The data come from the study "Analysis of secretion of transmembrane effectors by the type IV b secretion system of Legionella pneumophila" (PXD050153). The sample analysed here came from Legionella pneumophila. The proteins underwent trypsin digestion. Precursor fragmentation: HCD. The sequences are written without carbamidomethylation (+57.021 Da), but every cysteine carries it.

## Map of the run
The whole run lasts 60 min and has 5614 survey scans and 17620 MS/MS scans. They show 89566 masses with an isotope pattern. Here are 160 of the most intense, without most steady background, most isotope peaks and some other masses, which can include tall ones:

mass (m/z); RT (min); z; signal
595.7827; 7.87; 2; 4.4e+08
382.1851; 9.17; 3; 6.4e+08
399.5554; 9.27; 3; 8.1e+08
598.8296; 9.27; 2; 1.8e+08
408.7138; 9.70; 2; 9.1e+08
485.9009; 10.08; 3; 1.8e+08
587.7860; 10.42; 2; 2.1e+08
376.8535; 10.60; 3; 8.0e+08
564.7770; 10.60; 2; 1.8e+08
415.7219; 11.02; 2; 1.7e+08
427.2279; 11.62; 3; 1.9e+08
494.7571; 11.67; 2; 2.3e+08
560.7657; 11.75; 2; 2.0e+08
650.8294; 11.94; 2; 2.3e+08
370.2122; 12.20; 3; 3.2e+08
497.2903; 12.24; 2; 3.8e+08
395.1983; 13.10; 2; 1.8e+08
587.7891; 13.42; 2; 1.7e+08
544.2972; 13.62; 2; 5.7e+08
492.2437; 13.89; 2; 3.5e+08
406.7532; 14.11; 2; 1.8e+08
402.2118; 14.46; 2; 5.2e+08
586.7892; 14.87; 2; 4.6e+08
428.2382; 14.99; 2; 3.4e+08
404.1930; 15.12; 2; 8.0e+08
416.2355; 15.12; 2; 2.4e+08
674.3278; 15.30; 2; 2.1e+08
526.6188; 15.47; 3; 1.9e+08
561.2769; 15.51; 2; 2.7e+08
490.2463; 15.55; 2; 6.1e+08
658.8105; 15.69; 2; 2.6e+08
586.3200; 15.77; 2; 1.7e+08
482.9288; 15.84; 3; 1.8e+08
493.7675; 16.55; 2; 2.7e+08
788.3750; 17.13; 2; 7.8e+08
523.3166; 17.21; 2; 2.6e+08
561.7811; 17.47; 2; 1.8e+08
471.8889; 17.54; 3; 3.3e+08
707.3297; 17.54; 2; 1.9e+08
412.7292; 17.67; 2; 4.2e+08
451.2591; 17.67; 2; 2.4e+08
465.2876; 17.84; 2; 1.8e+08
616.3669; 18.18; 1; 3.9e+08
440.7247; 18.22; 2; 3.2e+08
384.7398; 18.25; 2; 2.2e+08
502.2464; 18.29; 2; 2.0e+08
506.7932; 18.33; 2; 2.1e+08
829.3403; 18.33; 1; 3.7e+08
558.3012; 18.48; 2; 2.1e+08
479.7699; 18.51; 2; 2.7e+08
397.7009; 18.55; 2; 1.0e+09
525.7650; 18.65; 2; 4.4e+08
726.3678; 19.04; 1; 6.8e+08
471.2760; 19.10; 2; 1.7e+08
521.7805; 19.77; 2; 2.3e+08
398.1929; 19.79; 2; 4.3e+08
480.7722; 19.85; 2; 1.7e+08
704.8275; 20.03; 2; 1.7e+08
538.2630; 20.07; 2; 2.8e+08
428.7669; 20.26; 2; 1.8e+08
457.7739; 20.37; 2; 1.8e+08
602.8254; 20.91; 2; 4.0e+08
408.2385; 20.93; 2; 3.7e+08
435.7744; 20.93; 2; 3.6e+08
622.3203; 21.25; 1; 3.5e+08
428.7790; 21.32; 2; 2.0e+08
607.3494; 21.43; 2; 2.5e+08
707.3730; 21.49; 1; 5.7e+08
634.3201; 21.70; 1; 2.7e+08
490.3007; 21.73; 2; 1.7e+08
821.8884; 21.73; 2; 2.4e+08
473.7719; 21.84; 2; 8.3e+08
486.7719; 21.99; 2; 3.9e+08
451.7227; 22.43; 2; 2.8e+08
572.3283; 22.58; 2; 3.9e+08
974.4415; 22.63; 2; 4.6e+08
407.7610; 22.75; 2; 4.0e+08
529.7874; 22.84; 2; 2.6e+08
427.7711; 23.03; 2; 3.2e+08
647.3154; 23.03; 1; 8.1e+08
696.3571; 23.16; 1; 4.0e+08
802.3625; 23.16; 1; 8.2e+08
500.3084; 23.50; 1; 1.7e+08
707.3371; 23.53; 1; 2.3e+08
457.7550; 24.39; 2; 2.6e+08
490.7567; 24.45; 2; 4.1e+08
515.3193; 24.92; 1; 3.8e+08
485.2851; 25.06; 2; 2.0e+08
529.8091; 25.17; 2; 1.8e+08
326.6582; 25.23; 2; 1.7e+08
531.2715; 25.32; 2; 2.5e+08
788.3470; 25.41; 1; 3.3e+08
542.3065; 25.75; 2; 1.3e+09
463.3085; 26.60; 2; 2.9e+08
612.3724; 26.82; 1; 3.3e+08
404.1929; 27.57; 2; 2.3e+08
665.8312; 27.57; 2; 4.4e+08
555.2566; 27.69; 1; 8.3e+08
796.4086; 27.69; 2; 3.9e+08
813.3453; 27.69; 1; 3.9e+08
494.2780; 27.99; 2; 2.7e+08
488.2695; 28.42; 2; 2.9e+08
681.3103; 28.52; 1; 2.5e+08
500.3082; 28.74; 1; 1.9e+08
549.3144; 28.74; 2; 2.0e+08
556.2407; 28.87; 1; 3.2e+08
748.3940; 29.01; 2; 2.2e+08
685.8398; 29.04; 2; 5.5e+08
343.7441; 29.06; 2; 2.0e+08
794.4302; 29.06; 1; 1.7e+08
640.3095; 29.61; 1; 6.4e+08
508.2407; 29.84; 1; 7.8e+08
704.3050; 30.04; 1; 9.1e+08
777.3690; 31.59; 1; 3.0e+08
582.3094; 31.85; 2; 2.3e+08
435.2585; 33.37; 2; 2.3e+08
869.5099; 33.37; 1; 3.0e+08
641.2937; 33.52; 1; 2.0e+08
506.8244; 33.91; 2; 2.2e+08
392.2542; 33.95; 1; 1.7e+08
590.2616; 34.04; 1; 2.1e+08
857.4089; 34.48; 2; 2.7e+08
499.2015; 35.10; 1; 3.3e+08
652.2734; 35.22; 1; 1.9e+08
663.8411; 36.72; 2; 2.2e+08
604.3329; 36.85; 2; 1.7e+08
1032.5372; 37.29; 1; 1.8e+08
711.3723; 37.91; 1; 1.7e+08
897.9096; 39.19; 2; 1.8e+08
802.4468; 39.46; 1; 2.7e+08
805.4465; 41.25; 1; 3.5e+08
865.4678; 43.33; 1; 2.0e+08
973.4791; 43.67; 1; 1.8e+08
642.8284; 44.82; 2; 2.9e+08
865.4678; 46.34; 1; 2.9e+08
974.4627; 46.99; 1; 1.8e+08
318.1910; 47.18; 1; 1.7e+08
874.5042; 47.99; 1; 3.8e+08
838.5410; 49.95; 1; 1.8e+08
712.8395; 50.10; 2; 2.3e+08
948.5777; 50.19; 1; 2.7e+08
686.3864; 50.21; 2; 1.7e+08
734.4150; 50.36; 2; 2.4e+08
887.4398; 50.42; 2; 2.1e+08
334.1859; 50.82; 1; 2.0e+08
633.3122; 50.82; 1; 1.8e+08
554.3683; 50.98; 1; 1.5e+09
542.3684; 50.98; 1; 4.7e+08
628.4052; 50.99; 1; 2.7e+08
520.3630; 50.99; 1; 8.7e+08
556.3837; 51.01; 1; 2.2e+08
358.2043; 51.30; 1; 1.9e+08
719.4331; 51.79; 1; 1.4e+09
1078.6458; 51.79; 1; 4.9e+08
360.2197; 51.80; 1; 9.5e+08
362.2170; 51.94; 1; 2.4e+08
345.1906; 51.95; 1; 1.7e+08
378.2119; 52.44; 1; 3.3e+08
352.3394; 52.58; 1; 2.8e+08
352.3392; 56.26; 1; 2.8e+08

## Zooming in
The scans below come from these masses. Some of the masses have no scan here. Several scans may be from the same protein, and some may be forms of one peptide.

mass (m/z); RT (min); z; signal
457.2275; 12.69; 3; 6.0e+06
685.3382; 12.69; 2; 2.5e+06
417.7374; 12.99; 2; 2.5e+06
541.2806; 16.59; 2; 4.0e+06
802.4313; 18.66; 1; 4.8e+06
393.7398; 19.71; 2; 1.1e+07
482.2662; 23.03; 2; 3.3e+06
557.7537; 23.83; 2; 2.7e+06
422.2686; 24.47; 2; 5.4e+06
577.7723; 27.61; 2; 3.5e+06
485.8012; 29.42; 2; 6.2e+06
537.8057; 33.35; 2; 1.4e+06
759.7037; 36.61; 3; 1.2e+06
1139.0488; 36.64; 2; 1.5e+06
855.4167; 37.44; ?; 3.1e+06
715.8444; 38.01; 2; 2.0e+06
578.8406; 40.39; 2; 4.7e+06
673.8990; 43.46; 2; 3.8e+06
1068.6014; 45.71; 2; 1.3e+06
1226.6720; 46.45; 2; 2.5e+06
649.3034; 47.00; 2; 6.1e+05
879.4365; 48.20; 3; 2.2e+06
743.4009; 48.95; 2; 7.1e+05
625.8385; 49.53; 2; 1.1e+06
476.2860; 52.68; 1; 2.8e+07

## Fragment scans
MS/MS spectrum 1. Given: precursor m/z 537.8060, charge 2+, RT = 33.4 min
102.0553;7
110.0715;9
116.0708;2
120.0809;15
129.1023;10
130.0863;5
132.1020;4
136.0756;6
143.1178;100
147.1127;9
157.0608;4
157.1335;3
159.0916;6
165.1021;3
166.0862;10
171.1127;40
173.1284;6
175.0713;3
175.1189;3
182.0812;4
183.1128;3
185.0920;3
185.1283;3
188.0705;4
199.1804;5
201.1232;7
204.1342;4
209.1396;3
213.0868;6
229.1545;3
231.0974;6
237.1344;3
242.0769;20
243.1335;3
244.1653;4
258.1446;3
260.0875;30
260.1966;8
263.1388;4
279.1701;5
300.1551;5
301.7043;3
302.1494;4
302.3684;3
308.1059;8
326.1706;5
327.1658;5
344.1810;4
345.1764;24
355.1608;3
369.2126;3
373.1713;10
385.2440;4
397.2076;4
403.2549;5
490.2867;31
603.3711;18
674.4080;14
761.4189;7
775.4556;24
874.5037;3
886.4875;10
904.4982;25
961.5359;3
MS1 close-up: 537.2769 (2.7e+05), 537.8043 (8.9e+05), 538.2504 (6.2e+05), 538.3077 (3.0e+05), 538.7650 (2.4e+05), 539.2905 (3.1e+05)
Best hit: no confident match

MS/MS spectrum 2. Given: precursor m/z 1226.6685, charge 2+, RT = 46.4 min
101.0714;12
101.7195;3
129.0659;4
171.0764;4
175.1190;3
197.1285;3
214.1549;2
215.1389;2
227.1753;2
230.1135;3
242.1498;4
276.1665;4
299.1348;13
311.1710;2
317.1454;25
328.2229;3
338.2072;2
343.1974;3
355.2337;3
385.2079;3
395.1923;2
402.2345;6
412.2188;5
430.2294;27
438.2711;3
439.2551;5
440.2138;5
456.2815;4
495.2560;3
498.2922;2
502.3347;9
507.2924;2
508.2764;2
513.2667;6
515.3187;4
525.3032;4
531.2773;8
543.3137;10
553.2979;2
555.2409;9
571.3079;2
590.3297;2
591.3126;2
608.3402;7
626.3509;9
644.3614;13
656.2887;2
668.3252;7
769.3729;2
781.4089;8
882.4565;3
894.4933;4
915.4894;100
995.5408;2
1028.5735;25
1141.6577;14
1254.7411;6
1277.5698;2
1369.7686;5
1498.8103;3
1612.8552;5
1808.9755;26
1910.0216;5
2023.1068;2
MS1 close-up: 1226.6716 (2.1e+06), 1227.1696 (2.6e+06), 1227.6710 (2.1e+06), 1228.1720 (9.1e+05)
Best hit: STQILTPVNEDIIIPNSDLITR
Match probability: 60%
Other candidates: STQIITPVNEDIIIPNSDLITR [35%]
These differ only by I and L, which have the same mass.
What each peak is under the best match:
175.1190 y(1)
276.1665 y(2)
502.3347 y(4)
915.4894 y(8)
1028.5735 y(9)
1141.6577 y(10)
1254.7411 y(11)
1369.7686 y(12)
1498.8103 y(13)
1612.8552 y(14)
1808.9755 y(16)
1910.0216 y(17)
2023.1068 y(18)
317.1454 b(3)
430.2294 b(4)
543.3137 b(5)
644.3614 b(6)
171.0764 b(2)-H2O
299.1348 b(3)-H2O
412.2188 b(4)-H2O
525.3032 b(5)-H2O
626.3509 b(6)-H2O
402.2345 a(4)
515.3187 a(5)
197.1285 internal PV
214.1549 internal QI-CO
215.1389 internal LT
227.1753 internal IL
230.1135 internal TQ
242.1498 internal QI
311.1710 internal PVN
328.2229 internal ILT
343.1974 internal TQI
355.2337 internal QIL
438.2711 internal IIPN
440.2138 internal PVNE
456.2815 internal TQIL
555.2409 internal PVNED
668.3252 internal PVNEDI
101.0714 imm(Q)

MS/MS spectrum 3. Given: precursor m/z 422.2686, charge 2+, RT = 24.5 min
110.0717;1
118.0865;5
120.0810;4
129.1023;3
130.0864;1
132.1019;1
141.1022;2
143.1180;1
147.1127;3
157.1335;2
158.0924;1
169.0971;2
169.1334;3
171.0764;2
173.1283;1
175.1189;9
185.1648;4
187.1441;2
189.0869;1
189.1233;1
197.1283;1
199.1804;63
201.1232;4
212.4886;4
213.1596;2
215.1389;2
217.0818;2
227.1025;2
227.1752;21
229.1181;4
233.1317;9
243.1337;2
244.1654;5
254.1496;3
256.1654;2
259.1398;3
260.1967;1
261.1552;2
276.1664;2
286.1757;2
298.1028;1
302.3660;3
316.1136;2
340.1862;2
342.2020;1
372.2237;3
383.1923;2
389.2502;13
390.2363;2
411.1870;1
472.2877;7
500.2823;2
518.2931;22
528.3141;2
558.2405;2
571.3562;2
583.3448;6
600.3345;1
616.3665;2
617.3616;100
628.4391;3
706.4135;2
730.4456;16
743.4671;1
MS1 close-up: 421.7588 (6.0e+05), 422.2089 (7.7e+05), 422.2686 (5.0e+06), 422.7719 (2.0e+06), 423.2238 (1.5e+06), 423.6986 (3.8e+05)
Best hit: IIVELTR
Match probability: 99%
What each peak is:
175.1189 y(1)
276.1664 y(2)
389.2502 y(3)
518.2931 y(4)
617.3616 y(5)
730.4456 y(6)
227.1752 b(2)
158.0924 y(1)-NH3
259.1398 y(2)-NH3
372.2237 y(3)-NH3
500.2823 y(4)-H2O
600.3345 y(5)-NH3
199.1804 a(2)
185.1648 internal IV-CO
187.1441 internal LT-CO
197.1283 internal LT-H2O
201.1232 internal VE-CO
213.1596 internal IV
215.1389 internal LT
229.1181 internal VE
243.1337 internal EL
342.2020 internal IVE

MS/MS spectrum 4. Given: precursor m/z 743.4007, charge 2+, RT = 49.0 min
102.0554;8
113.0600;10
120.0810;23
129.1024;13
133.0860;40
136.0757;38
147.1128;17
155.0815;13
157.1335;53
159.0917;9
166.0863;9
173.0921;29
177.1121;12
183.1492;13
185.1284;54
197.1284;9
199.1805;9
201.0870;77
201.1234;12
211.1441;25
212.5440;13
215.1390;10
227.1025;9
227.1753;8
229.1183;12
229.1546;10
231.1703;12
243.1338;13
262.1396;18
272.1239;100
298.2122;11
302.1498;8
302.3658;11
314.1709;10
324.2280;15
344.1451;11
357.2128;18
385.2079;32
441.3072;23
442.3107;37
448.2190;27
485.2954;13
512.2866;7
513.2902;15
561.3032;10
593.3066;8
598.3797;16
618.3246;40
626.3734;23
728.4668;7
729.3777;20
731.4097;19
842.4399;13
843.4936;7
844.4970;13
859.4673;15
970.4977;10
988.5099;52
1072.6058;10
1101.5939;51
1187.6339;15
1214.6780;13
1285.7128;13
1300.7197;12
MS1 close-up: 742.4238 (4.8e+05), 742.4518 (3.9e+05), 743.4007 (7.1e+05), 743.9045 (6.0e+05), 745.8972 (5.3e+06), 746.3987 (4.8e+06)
Best hit: AEALLEQLGLWDK
Match probability: 99%
What each peak is:
147.1128 y(1)
262.1396 y(2)
448.2190 y(3)
561.3032 y(4)
618.3246 y(5)
731.4097 y(6)
859.4673 y(7)
988.5099 y(8)
1101.5939 y(9)
1214.6780 y(10)
1285.7128 y(11)
201.0870 b(2)
272.1239 b(3)
385.2079 b(4)
129.1024 y(1)-H2O
842.4399 y(7)-NH3
970.4977 y(8)-H2O
173.0921 a(2)
357.2128 a(4)
157.1335 internal AL-CO
185.1284 internal AL
199.1805 internal LL-CO
215.1390 internal LE-CO
227.1753 internal LL
243.1338 internal LE
298.2122 internal ALL
314.1709 internal EAL
102.0554 imm(E)
159.0917 imm(W)

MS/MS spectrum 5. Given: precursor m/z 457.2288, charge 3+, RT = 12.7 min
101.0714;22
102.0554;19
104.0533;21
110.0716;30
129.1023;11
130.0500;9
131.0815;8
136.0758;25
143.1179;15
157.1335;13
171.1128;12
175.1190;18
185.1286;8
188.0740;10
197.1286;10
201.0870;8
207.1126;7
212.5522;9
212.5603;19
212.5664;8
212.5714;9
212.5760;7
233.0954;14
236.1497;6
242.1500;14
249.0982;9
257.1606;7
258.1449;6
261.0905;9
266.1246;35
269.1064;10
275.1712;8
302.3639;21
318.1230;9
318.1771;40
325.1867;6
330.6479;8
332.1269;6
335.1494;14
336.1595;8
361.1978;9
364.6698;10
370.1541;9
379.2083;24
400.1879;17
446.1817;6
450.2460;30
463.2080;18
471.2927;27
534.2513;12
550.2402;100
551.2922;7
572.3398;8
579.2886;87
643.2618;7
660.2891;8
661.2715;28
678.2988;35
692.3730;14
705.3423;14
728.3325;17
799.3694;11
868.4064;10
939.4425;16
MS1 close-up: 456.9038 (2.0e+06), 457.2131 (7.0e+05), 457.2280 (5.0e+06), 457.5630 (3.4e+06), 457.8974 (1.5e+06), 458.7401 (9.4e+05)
Best hit: HQLAELQSQCR
Match probability: 99%
What each peak is:
175.1190 y(1)
335.1494 y(2)
463.2080 y(3)
550.2402 y(4)
678.2988 y(5)
266.1246 b(2)
379.2083 b(3)
450.2460 b(4)
579.2886 b(5)
692.3730 b(6)
318.1230 y(2)-NH3
446.1817 y(3)-NH3
660.2891 y(5)-H2O
661.2715 y(5)-NH3
330.6479 y(5)-H2O++
249.0982 b(2)-NH3
361.1978 b(3)-H2O
551.2922 a(5)
157.1335 internal LA-CO
185.1286 internal LA
201.0870 internal AE
242.1500 internal QL
101.0714 imm(Q)
102.0554 imm(E)
110.0716 imm(H)

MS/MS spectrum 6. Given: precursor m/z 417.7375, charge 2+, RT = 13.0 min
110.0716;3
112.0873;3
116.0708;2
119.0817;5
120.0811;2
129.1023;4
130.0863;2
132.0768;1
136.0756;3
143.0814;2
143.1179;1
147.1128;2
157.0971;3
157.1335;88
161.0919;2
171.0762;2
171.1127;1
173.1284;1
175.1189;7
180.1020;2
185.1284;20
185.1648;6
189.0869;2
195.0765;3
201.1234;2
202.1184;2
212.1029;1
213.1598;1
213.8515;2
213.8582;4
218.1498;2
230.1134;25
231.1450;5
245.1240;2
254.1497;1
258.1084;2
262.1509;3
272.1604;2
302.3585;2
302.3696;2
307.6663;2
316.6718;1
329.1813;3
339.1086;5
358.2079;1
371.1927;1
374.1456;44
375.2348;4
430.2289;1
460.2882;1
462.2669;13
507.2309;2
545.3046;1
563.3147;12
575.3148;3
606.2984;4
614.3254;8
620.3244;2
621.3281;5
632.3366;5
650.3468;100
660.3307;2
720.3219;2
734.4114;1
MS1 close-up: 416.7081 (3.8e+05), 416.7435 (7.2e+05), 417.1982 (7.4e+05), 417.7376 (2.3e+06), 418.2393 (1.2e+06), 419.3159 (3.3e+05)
Best hit: AISTSISR
Match probability: 99%
What each peak is:
175.1189 y(1)
262.1509 y(2)
375.2348 y(3)
462.2669 y(4)
563.3147 y(5)
650.3468 y(6)
185.1284 b(2)
272.1604 b(3)
245.1240 y(2)-NH3
358.2079 y(3)-NH3
545.3046 y(5)-H2O
632.3366 y(6)-H2O
316.6718 y(6)-H2O++
254.1497 b(3)-H2O
157.1335 a(2)
161.0919 internal ST-CO
171.0762 internal ST-H2O
173.1284 internal IS-CO
189.0869 internal ST
201.1234 internal IS
112.0873 imm(R-NH3)

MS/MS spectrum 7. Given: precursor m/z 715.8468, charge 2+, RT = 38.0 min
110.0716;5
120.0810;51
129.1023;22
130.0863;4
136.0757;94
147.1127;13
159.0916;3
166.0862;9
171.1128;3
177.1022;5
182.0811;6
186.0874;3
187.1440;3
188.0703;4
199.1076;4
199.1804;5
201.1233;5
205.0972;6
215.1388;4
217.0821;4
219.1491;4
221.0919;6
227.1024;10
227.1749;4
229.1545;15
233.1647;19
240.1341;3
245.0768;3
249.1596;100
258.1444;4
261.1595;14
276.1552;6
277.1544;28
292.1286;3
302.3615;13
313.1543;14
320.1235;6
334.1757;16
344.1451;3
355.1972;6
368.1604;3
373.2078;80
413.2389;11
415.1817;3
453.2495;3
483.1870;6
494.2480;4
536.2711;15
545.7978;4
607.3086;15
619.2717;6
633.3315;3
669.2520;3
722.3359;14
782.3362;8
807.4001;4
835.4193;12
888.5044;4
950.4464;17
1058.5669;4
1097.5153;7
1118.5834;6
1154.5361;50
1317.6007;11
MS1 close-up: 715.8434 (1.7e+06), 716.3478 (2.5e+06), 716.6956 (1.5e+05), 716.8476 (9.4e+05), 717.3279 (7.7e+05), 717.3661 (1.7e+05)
Best hit: IYGFDLDAYPEK
Match probability: 99%
What each peak is:
147.1127 y(1)
276.1552 y(2)
373.2078 y(3)
536.2711 y(4)
607.3086 y(5)
722.3359 y(6)
835.4193 y(7)
950.4464 y(8)
1097.5153 y(9)
1154.5361 y(10)
1317.6007 y(11)
277.1544 b(2)
334.1757 b(3)
129.1023 y(1)-H2O
130.0863 y(1)-NH3
258.1444 y(2)-H2O
355.1972 y(3)-H2O
249.1596 a(2)
177.1022 internal GF-CO
199.1076 internal PE-CO
205.0972 internal GF
221.0919 internal YG
227.1024 internal PE
320.1235 internal GFD
344.1451 internal DLD
368.1604 internal YGF
415.1817 internal DLDA
483.1870 internal YGFD
120.0810 imm(F)
136.0757 imm(Y)

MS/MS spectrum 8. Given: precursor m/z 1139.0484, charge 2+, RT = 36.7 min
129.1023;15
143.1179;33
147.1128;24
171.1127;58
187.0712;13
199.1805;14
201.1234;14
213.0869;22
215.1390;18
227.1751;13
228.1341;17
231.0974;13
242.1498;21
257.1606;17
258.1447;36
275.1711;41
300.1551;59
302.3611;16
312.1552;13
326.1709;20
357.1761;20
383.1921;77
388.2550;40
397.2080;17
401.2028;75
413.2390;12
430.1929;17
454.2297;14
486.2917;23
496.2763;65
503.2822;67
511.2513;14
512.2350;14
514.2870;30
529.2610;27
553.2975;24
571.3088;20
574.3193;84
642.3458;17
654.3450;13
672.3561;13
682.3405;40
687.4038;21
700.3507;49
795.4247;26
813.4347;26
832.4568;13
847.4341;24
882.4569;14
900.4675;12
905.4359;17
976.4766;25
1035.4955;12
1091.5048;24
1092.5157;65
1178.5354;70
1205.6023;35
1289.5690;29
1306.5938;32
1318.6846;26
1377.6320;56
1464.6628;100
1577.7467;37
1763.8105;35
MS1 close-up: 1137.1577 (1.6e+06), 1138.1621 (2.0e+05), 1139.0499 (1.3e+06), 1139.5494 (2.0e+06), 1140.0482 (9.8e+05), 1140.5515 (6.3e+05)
Best hit: AVETLGELSAQSDECIADIQK
Match probability: 99%
What each peak is:
147.1128 y(1)
275.1711 y(2)
388.2550 y(3)
503.2822 y(4)
574.3193 y(5)
687.4038 y(6)
847.4341 y(7)
976.4766 y(8)
1091.5048 y(9)
1178.5354 y(10)
1306.5938 y(11)
1377.6320 y(12)
1464.6628 y(13)
1577.7467 y(14)
1763.8105 y(16)
171.1127 b(2)
300.1551 b(3)
401.2028 b(4)
514.2870 b(5)
571.3088 b(6)
700.3507 b(7)
813.4347 b(8)
900.4675 b(9)
129.1023 y(1)-H2O
257.1606 y(2)-H2O
258.1447 y(2)-NH3
1289.5690 y(11)-NH3
383.1921 b(4)-H2O
496.2763 b(5)-H2O
553.2975 b(6)-H2O
682.3405 b(7)-H2O
795.4247 b(8)-H2O
882.4569 b(9)-H2O
143.1179 a(2)
486.2917 a(5)
672.3561 a(7)
187.0712 internal GE
201.1234 internal LS
213.0869 internal ET-H2O
215.1390 internal TL
231.0974 internal ET
242.1498 internal IQ
357.1761 internal DIQ
413.2390 internal LGEL

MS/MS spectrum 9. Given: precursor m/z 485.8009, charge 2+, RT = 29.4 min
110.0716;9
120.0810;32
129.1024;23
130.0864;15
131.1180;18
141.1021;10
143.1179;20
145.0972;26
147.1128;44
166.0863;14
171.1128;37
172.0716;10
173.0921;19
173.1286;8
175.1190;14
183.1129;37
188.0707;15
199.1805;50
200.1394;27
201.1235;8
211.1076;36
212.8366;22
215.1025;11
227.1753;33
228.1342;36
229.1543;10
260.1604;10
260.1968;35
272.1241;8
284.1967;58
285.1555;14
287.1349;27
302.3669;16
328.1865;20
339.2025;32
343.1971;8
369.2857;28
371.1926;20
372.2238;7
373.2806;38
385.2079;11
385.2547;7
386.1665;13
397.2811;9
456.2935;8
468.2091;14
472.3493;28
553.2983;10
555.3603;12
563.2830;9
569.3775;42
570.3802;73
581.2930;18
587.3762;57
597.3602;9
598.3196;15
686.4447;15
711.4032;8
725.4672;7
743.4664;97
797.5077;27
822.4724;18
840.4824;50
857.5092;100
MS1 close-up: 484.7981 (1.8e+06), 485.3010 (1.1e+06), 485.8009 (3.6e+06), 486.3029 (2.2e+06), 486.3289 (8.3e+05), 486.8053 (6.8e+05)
Best hit: INGVDVLIK
Match probability: 75%
Other candidates: LNGVDVLIK [20%]
These differ only by I and L, which have the same mass.
What each peak is under the best match:
147.1128 y(1)
260.1968 y(2)
373.2806 y(3)
472.3493 y(4)
587.3762 y(5)
686.4447 y(6)
743.4664 y(7)
857.5092 y(8)
228.1342 b(2)
285.1555 b(3)
598.3196 b(6)
711.4032 b(7)
129.1024 y(1)-H2O
130.0864 y(1)-NH3
840.4824 y(8)-NH3
211.1076 b(2)-NH3
581.2930 b(6)-NH3
200.1394 a(2)
172.0716 internal NG
199.1805 internal LI-CO
215.1025 internal VD
227.1753 internal LI
272.1241 internal GVD
328.1865 internal DVL
371.1926 internal GVDV
386.1665 internal NGVD

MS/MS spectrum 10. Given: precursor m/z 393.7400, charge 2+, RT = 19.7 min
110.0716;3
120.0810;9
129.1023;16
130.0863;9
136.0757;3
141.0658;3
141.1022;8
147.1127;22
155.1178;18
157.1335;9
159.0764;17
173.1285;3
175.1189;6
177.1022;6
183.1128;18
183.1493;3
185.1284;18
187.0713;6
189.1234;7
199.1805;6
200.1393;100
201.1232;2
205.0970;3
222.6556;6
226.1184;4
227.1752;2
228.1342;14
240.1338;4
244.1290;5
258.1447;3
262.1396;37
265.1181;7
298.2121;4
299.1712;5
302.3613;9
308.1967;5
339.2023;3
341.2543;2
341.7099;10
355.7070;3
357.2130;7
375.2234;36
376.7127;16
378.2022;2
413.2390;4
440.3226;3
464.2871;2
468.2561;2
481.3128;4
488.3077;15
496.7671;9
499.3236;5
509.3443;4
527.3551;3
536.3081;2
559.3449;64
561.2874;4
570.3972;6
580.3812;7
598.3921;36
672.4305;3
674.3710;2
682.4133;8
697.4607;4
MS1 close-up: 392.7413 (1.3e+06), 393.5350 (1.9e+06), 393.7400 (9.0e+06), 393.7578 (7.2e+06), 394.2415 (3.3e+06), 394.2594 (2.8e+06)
Best hit: NIAIIDK
Match probability: 99%
What each peak is:
147.1127 y(1)
262.1396 y(2)
375.2234 y(3)
488.3077 y(4)
559.3449 y(5)
672.4305 y(6)
228.1342 b(2)
299.1712 b(3)
129.1023 y(1)-H2O
130.0863 y(1)-NH3
244.1290 y(2)-H2O
357.2130 y(3)-H2O
200.1393 a(2)
157.1335 internal IA-CO
185.1284 internal IA
199.1805 internal II-CO
227.1752 internal II
298.2121 internal IAI
413.2390 internal AIID

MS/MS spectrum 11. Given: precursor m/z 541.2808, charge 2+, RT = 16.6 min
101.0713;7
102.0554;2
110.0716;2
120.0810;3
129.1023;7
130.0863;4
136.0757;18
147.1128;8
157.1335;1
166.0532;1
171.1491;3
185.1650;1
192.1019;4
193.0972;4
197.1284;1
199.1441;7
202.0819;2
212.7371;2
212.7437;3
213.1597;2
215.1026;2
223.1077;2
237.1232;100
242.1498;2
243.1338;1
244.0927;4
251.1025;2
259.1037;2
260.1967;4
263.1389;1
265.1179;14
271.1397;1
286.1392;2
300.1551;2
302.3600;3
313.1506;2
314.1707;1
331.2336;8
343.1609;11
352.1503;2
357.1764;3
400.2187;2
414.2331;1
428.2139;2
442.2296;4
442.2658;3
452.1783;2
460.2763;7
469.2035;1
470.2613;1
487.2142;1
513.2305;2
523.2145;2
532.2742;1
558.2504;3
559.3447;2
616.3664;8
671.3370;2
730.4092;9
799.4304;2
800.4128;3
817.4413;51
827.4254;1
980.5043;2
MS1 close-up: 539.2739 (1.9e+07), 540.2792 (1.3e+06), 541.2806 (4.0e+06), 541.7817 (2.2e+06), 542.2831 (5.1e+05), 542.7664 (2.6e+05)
Best hit: TYSNGVEALK
Match probability: 99%
What each peak is:
147.1128 y(1)
260.1967 y(2)
331.2336 y(3)
460.2763 y(4)
559.3447 y(5)
616.3664 y(6)
730.4092 y(7)
817.4413 y(8)
980.5043 y(9)
265.1179 b(2)
352.1503 b(3)
523.2145 b(5)
129.1023 y(1)-H2O
130.0863 y(1)-NH3
442.2658 y(4)-H2O
799.4304 y(8)-H2O
800.4128 y(8)-NH3
400.2187 y(8)-H2O++
237.1232 a(2)
532.2742 parent-H2O++
202.0819 internal SN
223.1077 internal YS-CO
251.1025 internal YS
259.1037 internal SNG
271.1397 internal NGV
286.1392 internal GVE
300.1551 internal VEA
314.1707 internal EAL
357.1764 internal GVEA
102.0554 imm(E)
136.0757 imm(Y)

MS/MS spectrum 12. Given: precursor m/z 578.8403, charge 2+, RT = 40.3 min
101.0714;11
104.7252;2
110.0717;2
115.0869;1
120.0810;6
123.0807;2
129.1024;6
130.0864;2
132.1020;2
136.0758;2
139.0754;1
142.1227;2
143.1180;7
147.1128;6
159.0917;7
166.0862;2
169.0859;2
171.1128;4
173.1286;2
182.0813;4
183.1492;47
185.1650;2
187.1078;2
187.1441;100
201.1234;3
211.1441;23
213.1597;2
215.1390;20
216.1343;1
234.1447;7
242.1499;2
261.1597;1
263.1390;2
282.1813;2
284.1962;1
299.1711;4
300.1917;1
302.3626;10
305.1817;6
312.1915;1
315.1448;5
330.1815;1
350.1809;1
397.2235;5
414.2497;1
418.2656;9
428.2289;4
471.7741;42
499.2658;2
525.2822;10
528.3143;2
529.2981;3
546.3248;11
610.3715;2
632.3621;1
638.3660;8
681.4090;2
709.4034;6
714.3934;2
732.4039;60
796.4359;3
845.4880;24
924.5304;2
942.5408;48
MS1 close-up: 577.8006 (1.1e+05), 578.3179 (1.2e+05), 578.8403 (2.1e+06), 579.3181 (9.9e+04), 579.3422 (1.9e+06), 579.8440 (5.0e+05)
Best hit: TLPLWQLASK
Match probability: 99%
What each peak is:
147.1128 y(1)
234.1447 y(2)
305.1817 y(3)
418.2656 y(4)
546.3248 y(5)
732.4039 y(6)
845.4880 y(7)
942.5408 y(8)
471.7741 y(8)++
528.3143 y(9)++
215.1390 b(2)
312.1915 b(3)
129.1024 y(1)-H2O
130.0864 y(1)-NH3
216.1343 y(2)-H2O
529.2981 y(5)-NH3
714.3934 y(6)-H2O
924.5304 y(8)-H2O
187.1441 a(2)
284.1962 a(3)
183.1492 internal LP-CO
211.1441 internal LP
242.1499 internal QL
315.1448 internal WQ
397.2235 internal PLW
428.2289 internal LWQ
499.2658 internal WQLA
525.2822 internal PLWQ
638.3660 internal PLWQL
709.4034 internal PLWQLA
101.0714 imm(Q)
159.0917 imm(W)

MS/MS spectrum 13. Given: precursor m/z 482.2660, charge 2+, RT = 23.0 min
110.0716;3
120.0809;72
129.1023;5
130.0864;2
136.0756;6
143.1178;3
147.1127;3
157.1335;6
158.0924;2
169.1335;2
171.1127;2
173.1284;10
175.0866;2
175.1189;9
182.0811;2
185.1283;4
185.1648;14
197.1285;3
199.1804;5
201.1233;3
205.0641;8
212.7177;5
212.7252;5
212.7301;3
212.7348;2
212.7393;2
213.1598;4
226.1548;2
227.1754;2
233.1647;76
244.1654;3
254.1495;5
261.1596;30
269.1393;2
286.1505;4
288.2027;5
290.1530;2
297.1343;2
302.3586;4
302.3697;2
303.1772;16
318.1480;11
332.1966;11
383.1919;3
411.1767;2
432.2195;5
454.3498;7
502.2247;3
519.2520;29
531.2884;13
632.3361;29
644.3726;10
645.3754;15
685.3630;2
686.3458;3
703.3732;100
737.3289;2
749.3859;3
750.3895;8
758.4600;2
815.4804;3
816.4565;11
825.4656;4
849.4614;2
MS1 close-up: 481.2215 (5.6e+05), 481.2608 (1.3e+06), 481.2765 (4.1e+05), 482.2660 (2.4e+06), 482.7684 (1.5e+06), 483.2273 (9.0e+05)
Best hit: FLALSEQR
Match probability: 99%
What each peak is:
175.1189 y(1)
303.1772 y(2)
432.2195 y(3)
519.2520 y(4)
632.3361 y(5)
703.3732 y(6)
816.4565 y(7)
261.1596 b(2)
332.1966 b(3)
158.0924 y(1)-NH3
286.1505 y(2)-NH3
502.2247 y(4)-NH3
685.3630 y(6)-H2O
686.3458 y(6)-NH3
233.1647 a(2)
157.1335 internal LA-CO
173.1284 internal LS-CO
185.1283 internal LA
201.1233 internal LS
120.0809 imm(F)

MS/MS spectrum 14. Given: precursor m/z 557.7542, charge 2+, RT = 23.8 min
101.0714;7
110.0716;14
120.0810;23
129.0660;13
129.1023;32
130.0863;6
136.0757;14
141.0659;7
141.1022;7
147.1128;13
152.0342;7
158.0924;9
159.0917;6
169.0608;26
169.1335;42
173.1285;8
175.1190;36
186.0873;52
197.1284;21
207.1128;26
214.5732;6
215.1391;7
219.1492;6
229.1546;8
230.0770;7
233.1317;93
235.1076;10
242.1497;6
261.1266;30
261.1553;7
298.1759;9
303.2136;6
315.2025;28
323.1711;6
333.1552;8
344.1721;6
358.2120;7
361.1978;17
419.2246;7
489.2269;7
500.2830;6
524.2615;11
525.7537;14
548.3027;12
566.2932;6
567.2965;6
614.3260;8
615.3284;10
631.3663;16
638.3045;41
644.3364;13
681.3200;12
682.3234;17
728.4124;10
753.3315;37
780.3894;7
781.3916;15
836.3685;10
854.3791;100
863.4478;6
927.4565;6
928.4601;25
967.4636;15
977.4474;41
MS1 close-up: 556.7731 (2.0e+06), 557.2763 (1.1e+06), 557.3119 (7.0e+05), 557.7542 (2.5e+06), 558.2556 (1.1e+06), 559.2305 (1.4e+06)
Best hit: M(ox)LTDNYWR
Match probability: 99%
What each peak is:
175.1190 y(1)
361.1978 y(2)
524.2615 y(3)
638.3045 y(4)
753.3315 y(5)
854.3791 y(6)
967.4636 y(7)
261.1266 b(2)
158.0924 y(1)-NH3
344.1721 y(2)-NH3
836.3685 y(6)-H2O
197.1284 b(2)-CH4SO
298.1759 b(3)-CH4SO
233.1317 a(2)
525.7537 parent-CH4SO++
136.0757 imm(Y)
159.0917 imm(W)

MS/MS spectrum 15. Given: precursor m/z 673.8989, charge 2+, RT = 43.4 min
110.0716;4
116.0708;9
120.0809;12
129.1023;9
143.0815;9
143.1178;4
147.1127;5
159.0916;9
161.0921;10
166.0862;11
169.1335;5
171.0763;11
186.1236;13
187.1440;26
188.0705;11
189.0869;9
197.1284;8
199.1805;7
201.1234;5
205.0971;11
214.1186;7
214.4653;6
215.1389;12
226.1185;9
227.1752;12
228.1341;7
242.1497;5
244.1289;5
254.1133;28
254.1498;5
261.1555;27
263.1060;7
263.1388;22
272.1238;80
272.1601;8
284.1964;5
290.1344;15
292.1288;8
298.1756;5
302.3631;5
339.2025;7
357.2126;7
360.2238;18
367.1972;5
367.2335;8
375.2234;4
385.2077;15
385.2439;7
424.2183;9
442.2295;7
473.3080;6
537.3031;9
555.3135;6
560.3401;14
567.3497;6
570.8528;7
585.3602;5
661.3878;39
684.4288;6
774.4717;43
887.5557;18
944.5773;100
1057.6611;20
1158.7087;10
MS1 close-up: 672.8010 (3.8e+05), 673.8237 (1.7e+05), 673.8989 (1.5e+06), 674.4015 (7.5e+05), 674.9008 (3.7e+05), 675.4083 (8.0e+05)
Best hit: STTIGLITSLVNK
Match probability: 99%
What each peak is:
147.1127 y(1)
261.1555 y(2)
360.2238 y(3)
473.3080 y(4)
560.3401 y(5)
661.3878 y(6)
774.4717 y(7)
887.5557 y(8)
944.5773 y(9)
1057.6611 y(10)
1158.7087 y(11)
189.0869 b(2)
290.1344 b(3)
129.1023 y(1)-H2O
244.1289 y(2)-NH3
570.8528 y(11)-H2O++
171.0763 b(2)-H2O
272.1238 b(3)-H2O
385.2077 b(4)-H2O
442.2295 b(5)-H2O
555.3135 b(6)-H2O
161.0921 a(2)
186.1236 internal VN-CO
187.1440 internal TI-CO
197.1284 internal TI-H2O
199.1805 internal LI-CO
201.1234 internal SL
214.1186 internal VN
215.1389 internal TI
227.1752 internal LI
254.1498 internal TIG-H2O
272.1601 internal TIG
284.1964 internal IGL
385.2439 internal TIGL

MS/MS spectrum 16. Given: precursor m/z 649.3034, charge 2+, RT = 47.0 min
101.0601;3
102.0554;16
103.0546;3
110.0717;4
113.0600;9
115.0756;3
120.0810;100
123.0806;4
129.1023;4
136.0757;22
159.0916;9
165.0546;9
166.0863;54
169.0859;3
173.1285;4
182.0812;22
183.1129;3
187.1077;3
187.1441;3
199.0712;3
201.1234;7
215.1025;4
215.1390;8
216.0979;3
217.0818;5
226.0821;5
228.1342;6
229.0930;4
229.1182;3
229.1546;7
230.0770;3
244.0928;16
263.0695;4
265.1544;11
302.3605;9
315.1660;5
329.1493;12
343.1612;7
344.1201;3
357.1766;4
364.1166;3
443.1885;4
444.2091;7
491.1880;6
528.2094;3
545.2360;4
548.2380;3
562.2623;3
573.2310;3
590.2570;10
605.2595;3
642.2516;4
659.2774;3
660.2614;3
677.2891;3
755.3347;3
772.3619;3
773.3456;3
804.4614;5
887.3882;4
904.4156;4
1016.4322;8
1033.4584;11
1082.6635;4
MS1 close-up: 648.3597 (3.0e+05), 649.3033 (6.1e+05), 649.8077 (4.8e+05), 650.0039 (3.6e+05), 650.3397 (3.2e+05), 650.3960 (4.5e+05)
Best hit: VDNNFSLNEVF
Match probability: 90%
What each peak is:
166.0863 y(1)
265.1544 y(2)
215.1025 b(2)
329.1493 b(3)
443.1885 b(4)
590.2570 b(5)
677.2891 b(6)
904.4156 b(8)
1033.4584 b(9)
573.2310 b(5)-NH3
659.2774 b(6)-H2O
660.2614 b(6)-NH3
772.3619 b(7)-H2O
773.3456 b(7)-NH3
887.3882 b(8)-NH3
1016.4322 b(9)-NH3
187.1077 a(2)
562.2623 a(5)
173.1285 internal SL-CO
183.1129 internal SL-H2O
201.1234 internal SL
216.0979 internal NE-CO
226.0821 internal NE-H2O
228.1342 internal LN
229.0930 internal NN
229.1182 internal EV
230.0770 internal DN
244.0928 internal NE
315.1660 internal SLN
343.1612 internal NEV
344.1201 internal DNN
357.1766 internal LNE
444.2091 internal SLNE
491.1880 internal DNNF
102.0554 imm(E)
120.0810 imm(F)

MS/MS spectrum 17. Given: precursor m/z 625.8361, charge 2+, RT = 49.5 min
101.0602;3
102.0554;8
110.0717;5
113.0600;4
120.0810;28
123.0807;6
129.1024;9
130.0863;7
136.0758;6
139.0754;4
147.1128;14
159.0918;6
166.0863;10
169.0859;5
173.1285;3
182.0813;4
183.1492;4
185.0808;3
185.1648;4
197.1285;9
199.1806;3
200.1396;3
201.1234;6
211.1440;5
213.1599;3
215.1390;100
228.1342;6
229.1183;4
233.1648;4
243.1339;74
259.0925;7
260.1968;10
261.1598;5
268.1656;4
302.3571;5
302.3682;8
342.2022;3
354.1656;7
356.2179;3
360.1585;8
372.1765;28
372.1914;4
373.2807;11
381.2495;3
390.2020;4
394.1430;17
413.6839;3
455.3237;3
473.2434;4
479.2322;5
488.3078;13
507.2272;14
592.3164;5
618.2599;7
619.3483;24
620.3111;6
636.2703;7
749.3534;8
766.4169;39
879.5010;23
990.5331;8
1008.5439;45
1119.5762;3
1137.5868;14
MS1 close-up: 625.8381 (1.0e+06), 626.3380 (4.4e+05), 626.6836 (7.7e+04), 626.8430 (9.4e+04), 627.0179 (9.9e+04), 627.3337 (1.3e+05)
Best hit: LEELFMDLIK
Match probability: 90%
What each peak is:
147.1128 y(1)
260.1968 y(2)
373.2807 y(3)
488.3078 y(4)
619.3483 y(5)
766.4169 y(6)
879.5010 y(7)
1008.5439 y(8)
1137.5868 y(9)
243.1339 b(2)
372.1765 b(3)
129.1024 y(1)-H2O
130.0863 y(1)-NH3
990.5331 y(8)-H2O
1119.5762 y(9)-H2O
354.1656 b(3)-H2O
215.1390 a(2)
201.1234 internal DL-CO
229.1183 internal DL
233.1648 internal LF-CO
259.0925 internal EE
261.1598 internal LF
342.2022 internal DLI
360.1585 internal MDL
372.1914 internal ELF-H2O
390.2020 internal ELF
394.1430 internal FMD
473.2434 internal MDLI
507.2272 internal LFMD
102.0554 imm(E)
120.0810 imm(F)

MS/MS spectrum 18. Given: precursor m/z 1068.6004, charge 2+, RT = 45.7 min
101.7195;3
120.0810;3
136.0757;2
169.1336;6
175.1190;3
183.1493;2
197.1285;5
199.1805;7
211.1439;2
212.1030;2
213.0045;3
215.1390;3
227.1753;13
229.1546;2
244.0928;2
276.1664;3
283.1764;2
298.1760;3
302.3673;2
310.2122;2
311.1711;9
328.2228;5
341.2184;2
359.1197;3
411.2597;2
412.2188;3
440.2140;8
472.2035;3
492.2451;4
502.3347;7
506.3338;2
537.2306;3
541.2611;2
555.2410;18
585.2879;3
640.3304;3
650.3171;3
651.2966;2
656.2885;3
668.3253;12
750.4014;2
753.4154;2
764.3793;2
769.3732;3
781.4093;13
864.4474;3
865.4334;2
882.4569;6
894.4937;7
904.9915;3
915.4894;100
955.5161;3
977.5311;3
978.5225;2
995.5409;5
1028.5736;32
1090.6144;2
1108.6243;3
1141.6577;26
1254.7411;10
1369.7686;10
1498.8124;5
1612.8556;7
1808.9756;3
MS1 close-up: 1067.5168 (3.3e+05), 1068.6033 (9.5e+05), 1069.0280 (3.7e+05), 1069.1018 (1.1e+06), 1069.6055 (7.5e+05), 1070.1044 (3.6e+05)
Best hit: ILTPVNEDIIIPNSDLITR
Match probability: 50%
Other candidates: IITPVNEDIIIPNSDLITR [50%]
These differ only by I and L, which have the same mass.
What each peak is under the best match:
175.1190 y(1)
276.1664 y(2)
502.3347 y(4)
915.4894 y(8)
1028.5736 y(9)
1141.6577 y(10)
1254.7411 y(11)
1369.7686 y(12)
1498.8124 y(13)
1612.8556 y(14)
1808.9756 y(16)
904.9915 y(16)++
955.5161 y(17)++
227.1753 b(2)
328.2228 b(3)
882.4569 b(8)
995.5409 b(9)
1108.6243 b(10)
310.2122 b(3)-H2O
506.3338 b(5)-H2O
750.4014 b(7)-NH3
864.4474 b(8)-H2O
865.4334 b(8)-NH3
977.5311 b(9)-H2O
978.5225 b(9)-NH3
1090.6144 b(10)-H2O
199.1805 a(2)
169.1336 internal PV-CO
183.1493 internal IP-CO
197.1285 internal PV
211.1439 internal IP
212.1030 internal PN
215.1390 internal LT
244.0928 internal NE
298.1760 internal TPV
311.1711 internal PVN
359.1197 internal NED
411.2597 internal LTPV
412.2188 internal TPVN
440.2140 internal PVNE
472.2035 internal NEDI
555.2410 internal PVNED
640.3304 internal PNSDLI
668.3253 internal PVNEDI

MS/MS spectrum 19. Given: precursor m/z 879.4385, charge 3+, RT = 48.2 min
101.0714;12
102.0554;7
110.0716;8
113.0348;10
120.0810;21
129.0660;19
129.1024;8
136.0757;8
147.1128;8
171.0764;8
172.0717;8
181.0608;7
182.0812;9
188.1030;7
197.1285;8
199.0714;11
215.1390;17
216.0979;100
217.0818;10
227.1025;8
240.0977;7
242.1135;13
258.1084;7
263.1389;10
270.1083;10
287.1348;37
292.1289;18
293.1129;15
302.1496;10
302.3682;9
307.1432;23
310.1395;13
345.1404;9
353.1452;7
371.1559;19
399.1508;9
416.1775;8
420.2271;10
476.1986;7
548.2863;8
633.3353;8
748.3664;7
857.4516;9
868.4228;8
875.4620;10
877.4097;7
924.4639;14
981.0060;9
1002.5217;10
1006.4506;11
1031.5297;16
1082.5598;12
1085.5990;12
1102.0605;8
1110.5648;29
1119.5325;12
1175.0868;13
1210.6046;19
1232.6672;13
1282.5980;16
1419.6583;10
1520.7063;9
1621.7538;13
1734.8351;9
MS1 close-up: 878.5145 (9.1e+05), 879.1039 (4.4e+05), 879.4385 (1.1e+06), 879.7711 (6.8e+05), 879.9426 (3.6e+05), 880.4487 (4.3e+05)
Best hit: TNAEGTTIILTTHYLEEAEQLCK as its M+1 isotope
Match probability: 99%
What each peak is:
147.1128 y(1)
307.1432 y(2)
420.2271 y(3)
548.2863 y(4)
748.3664 y(6)
877.4097 y(7)
1006.4506 y(8)
1119.5325 y(9)
1282.5980 y(10)
1419.6583 y(11)
1520.7063 y(12)
1621.7538 y(13)
1734.8351 y(14)
924.4639 y(15)++
981.0060 y(16)++
1031.5297 y(17)++
1110.5648 y(19)++
1175.0868 y(20)++
1210.6046 y(21)++
216.0979 b(2)
287.1348 b(3)
416.1775 b(4)
129.1024 y(1)-H2O
1102.0605 y(19)-NH3++
199.0714 b(2)-NH3
270.1083 b(3)-NH3
399.1508 b(4)-NH3
188.1030 a(2)
197.1285 internal TI-H2O
215.1390 internal TI
240.0977 internal EQ-H2O
258.1084 internal EQ
101.0714 imm(Q)
102.0554 imm(E)
110.0716 imm(H)
136.0757 imm(Y)

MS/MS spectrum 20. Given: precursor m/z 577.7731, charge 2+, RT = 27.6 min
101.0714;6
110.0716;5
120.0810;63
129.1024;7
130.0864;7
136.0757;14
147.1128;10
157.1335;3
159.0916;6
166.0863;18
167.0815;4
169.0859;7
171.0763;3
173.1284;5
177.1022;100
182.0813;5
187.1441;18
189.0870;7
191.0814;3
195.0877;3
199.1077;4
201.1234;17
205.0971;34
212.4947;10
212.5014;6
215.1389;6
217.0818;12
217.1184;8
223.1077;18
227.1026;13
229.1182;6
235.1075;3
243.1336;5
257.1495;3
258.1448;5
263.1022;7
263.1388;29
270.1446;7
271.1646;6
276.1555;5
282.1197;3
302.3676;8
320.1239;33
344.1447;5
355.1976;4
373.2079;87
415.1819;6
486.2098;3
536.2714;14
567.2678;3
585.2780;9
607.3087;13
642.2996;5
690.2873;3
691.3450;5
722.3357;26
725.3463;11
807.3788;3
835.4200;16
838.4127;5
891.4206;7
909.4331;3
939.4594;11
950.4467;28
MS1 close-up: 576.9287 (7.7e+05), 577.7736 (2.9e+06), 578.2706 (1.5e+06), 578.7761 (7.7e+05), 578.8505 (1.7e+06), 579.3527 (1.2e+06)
Relative to scan 7, this peptide measures about 276.15 Da lighter. Recurring here: scan 7's y(1), y(2), y(3), y(4), y(5), y(6), y(7) and y(8).
Best hit: GFDLDAYPEK
Match probability: 99%
What each peak is:
147.1128 y(1)
276.1555 y(2)
373.2079 y(3)
536.2714 y(4)
607.3087 y(5)
722.3357 y(6)
835.4200 y(7)
950.4467 y(8)
205.0971 b(2)
320.1239 b(3)
129.1024 y(1)-H2O
130.0864 y(1)-NH3
258.1448 y(2)-H2O
355.1976 y(3)-H2O
177.1022 a(2)
199.1077 internal PE-CO
201.1234 internal DL-CO
227.1026 internal PE
229.1182 internal DL
235.1075 internal AY
263.1022 internal FD
344.1447 internal DLD
415.1819 internal DLDA
120.0810 imm(F)
136.0757 imm(Y)

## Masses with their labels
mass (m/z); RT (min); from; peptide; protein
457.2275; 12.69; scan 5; HQLAELQSQCR; Mechanosensitive ion channel (A0AAN5SZU3)
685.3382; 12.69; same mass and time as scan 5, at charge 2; HQLAELQSQCR; Mechanosensitive ion channel (A0AAN5SZU3)
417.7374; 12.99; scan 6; AISTSISR; Mechanosensitive ion channel (A0AAN5SZU3)
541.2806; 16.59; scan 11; TYSNGVEALK; ABC transporter ATP-binding protein (A0AAN2S0D2)
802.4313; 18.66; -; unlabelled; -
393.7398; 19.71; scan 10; NIAIIDK; ABC transporter ATP-binding protein (A0AAN2S0D2)
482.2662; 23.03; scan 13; FLALSEQR; Mechanosensitive ion channel (A0AAN5SZU3)
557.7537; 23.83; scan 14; M(ox)LTDNYWR; Mechanosensitive ion channel (A0AAN5SZU3)
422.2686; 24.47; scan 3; IIVELTR; Mechanosensitive ion channel (A0AAN5SZU3)
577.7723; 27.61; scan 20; GFDLDAYPEK; ABC transporter ATP-binding protein (A0AAN2S0D2)
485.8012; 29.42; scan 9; INGVDVLIK (I or L uncertain); Mechanosensitive ion channel (A0AAN5SZU3)
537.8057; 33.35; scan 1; unlabelled; -
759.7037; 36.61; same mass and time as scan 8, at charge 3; AVETLGELSAQSDECIADIQK; Mechanosensitive ion channel (A0AAN5SZU3)
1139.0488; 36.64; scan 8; AVETLGELSAQSDECIADIQK; Mechanosensitive ion channel (A0AAN5SZU3)
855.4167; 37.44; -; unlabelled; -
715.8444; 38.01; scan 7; IYGFDLDAYPEK; ABC transporter ATP-binding protein (A0AAN2S0D2)
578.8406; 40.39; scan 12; TLPLWQLASK; Mechanosensitive ion channel (A0AAN5SZU3)
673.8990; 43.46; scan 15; STTIGLITSLVNK; ABC transporter ATP-binding protein (A0AAN2S0D2)
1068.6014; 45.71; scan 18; ILTPVNEDIIIPNSDLITR (I or L uncertain); Mechanosensitive ion channel (A0AAN5SZU3)
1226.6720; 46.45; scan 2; STQILTPVNEDIIIPNSDLITR (I or L uncertain); Mechanosensitive ion channel (A0AAN5SZU3)
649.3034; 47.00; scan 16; VDNNFSLNEVF; ABC transporter ATP-binding protein (A0AAN2S0D2)
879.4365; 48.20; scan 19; TNAEGTTIILTTHYLEEAEQLCK as its M+1 isotope; ABC transporter ATP-binding protein (A0AAN2S0D2)
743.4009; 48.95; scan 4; AEALLEQLGLWDK; ABC transporter ATP-binding protein (A0AAN2S0D2)
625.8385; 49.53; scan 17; LEELFMDLIK; ABC transporter ATP-binding protein (A0AAN2S0D2)
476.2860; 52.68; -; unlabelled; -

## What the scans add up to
- Scans 2, 3, 5, 6, 8, 9, 12, 13, 14 and 18: 10 peptides of Mechanosensitive ion channel (JBJ86_03065, A0AAN5SZU3). These scans cover residues 63-83, 85-93, 114-124, 153-162, 309-316, 326-332, 514-521, 618-639 and 645-652 of its 739 residues.
- Scans 4, 7, 10, 11, 15, 16, 17, 19 and 20: 9 peptides of ABC transporter ATP-binding protein (JBK99_08325, A0AAN2S0D2). These scans cover residues 12-21, 44-56, 63-74, 116-128, 181-210, 262-272 and 292-301 of its 304 residues.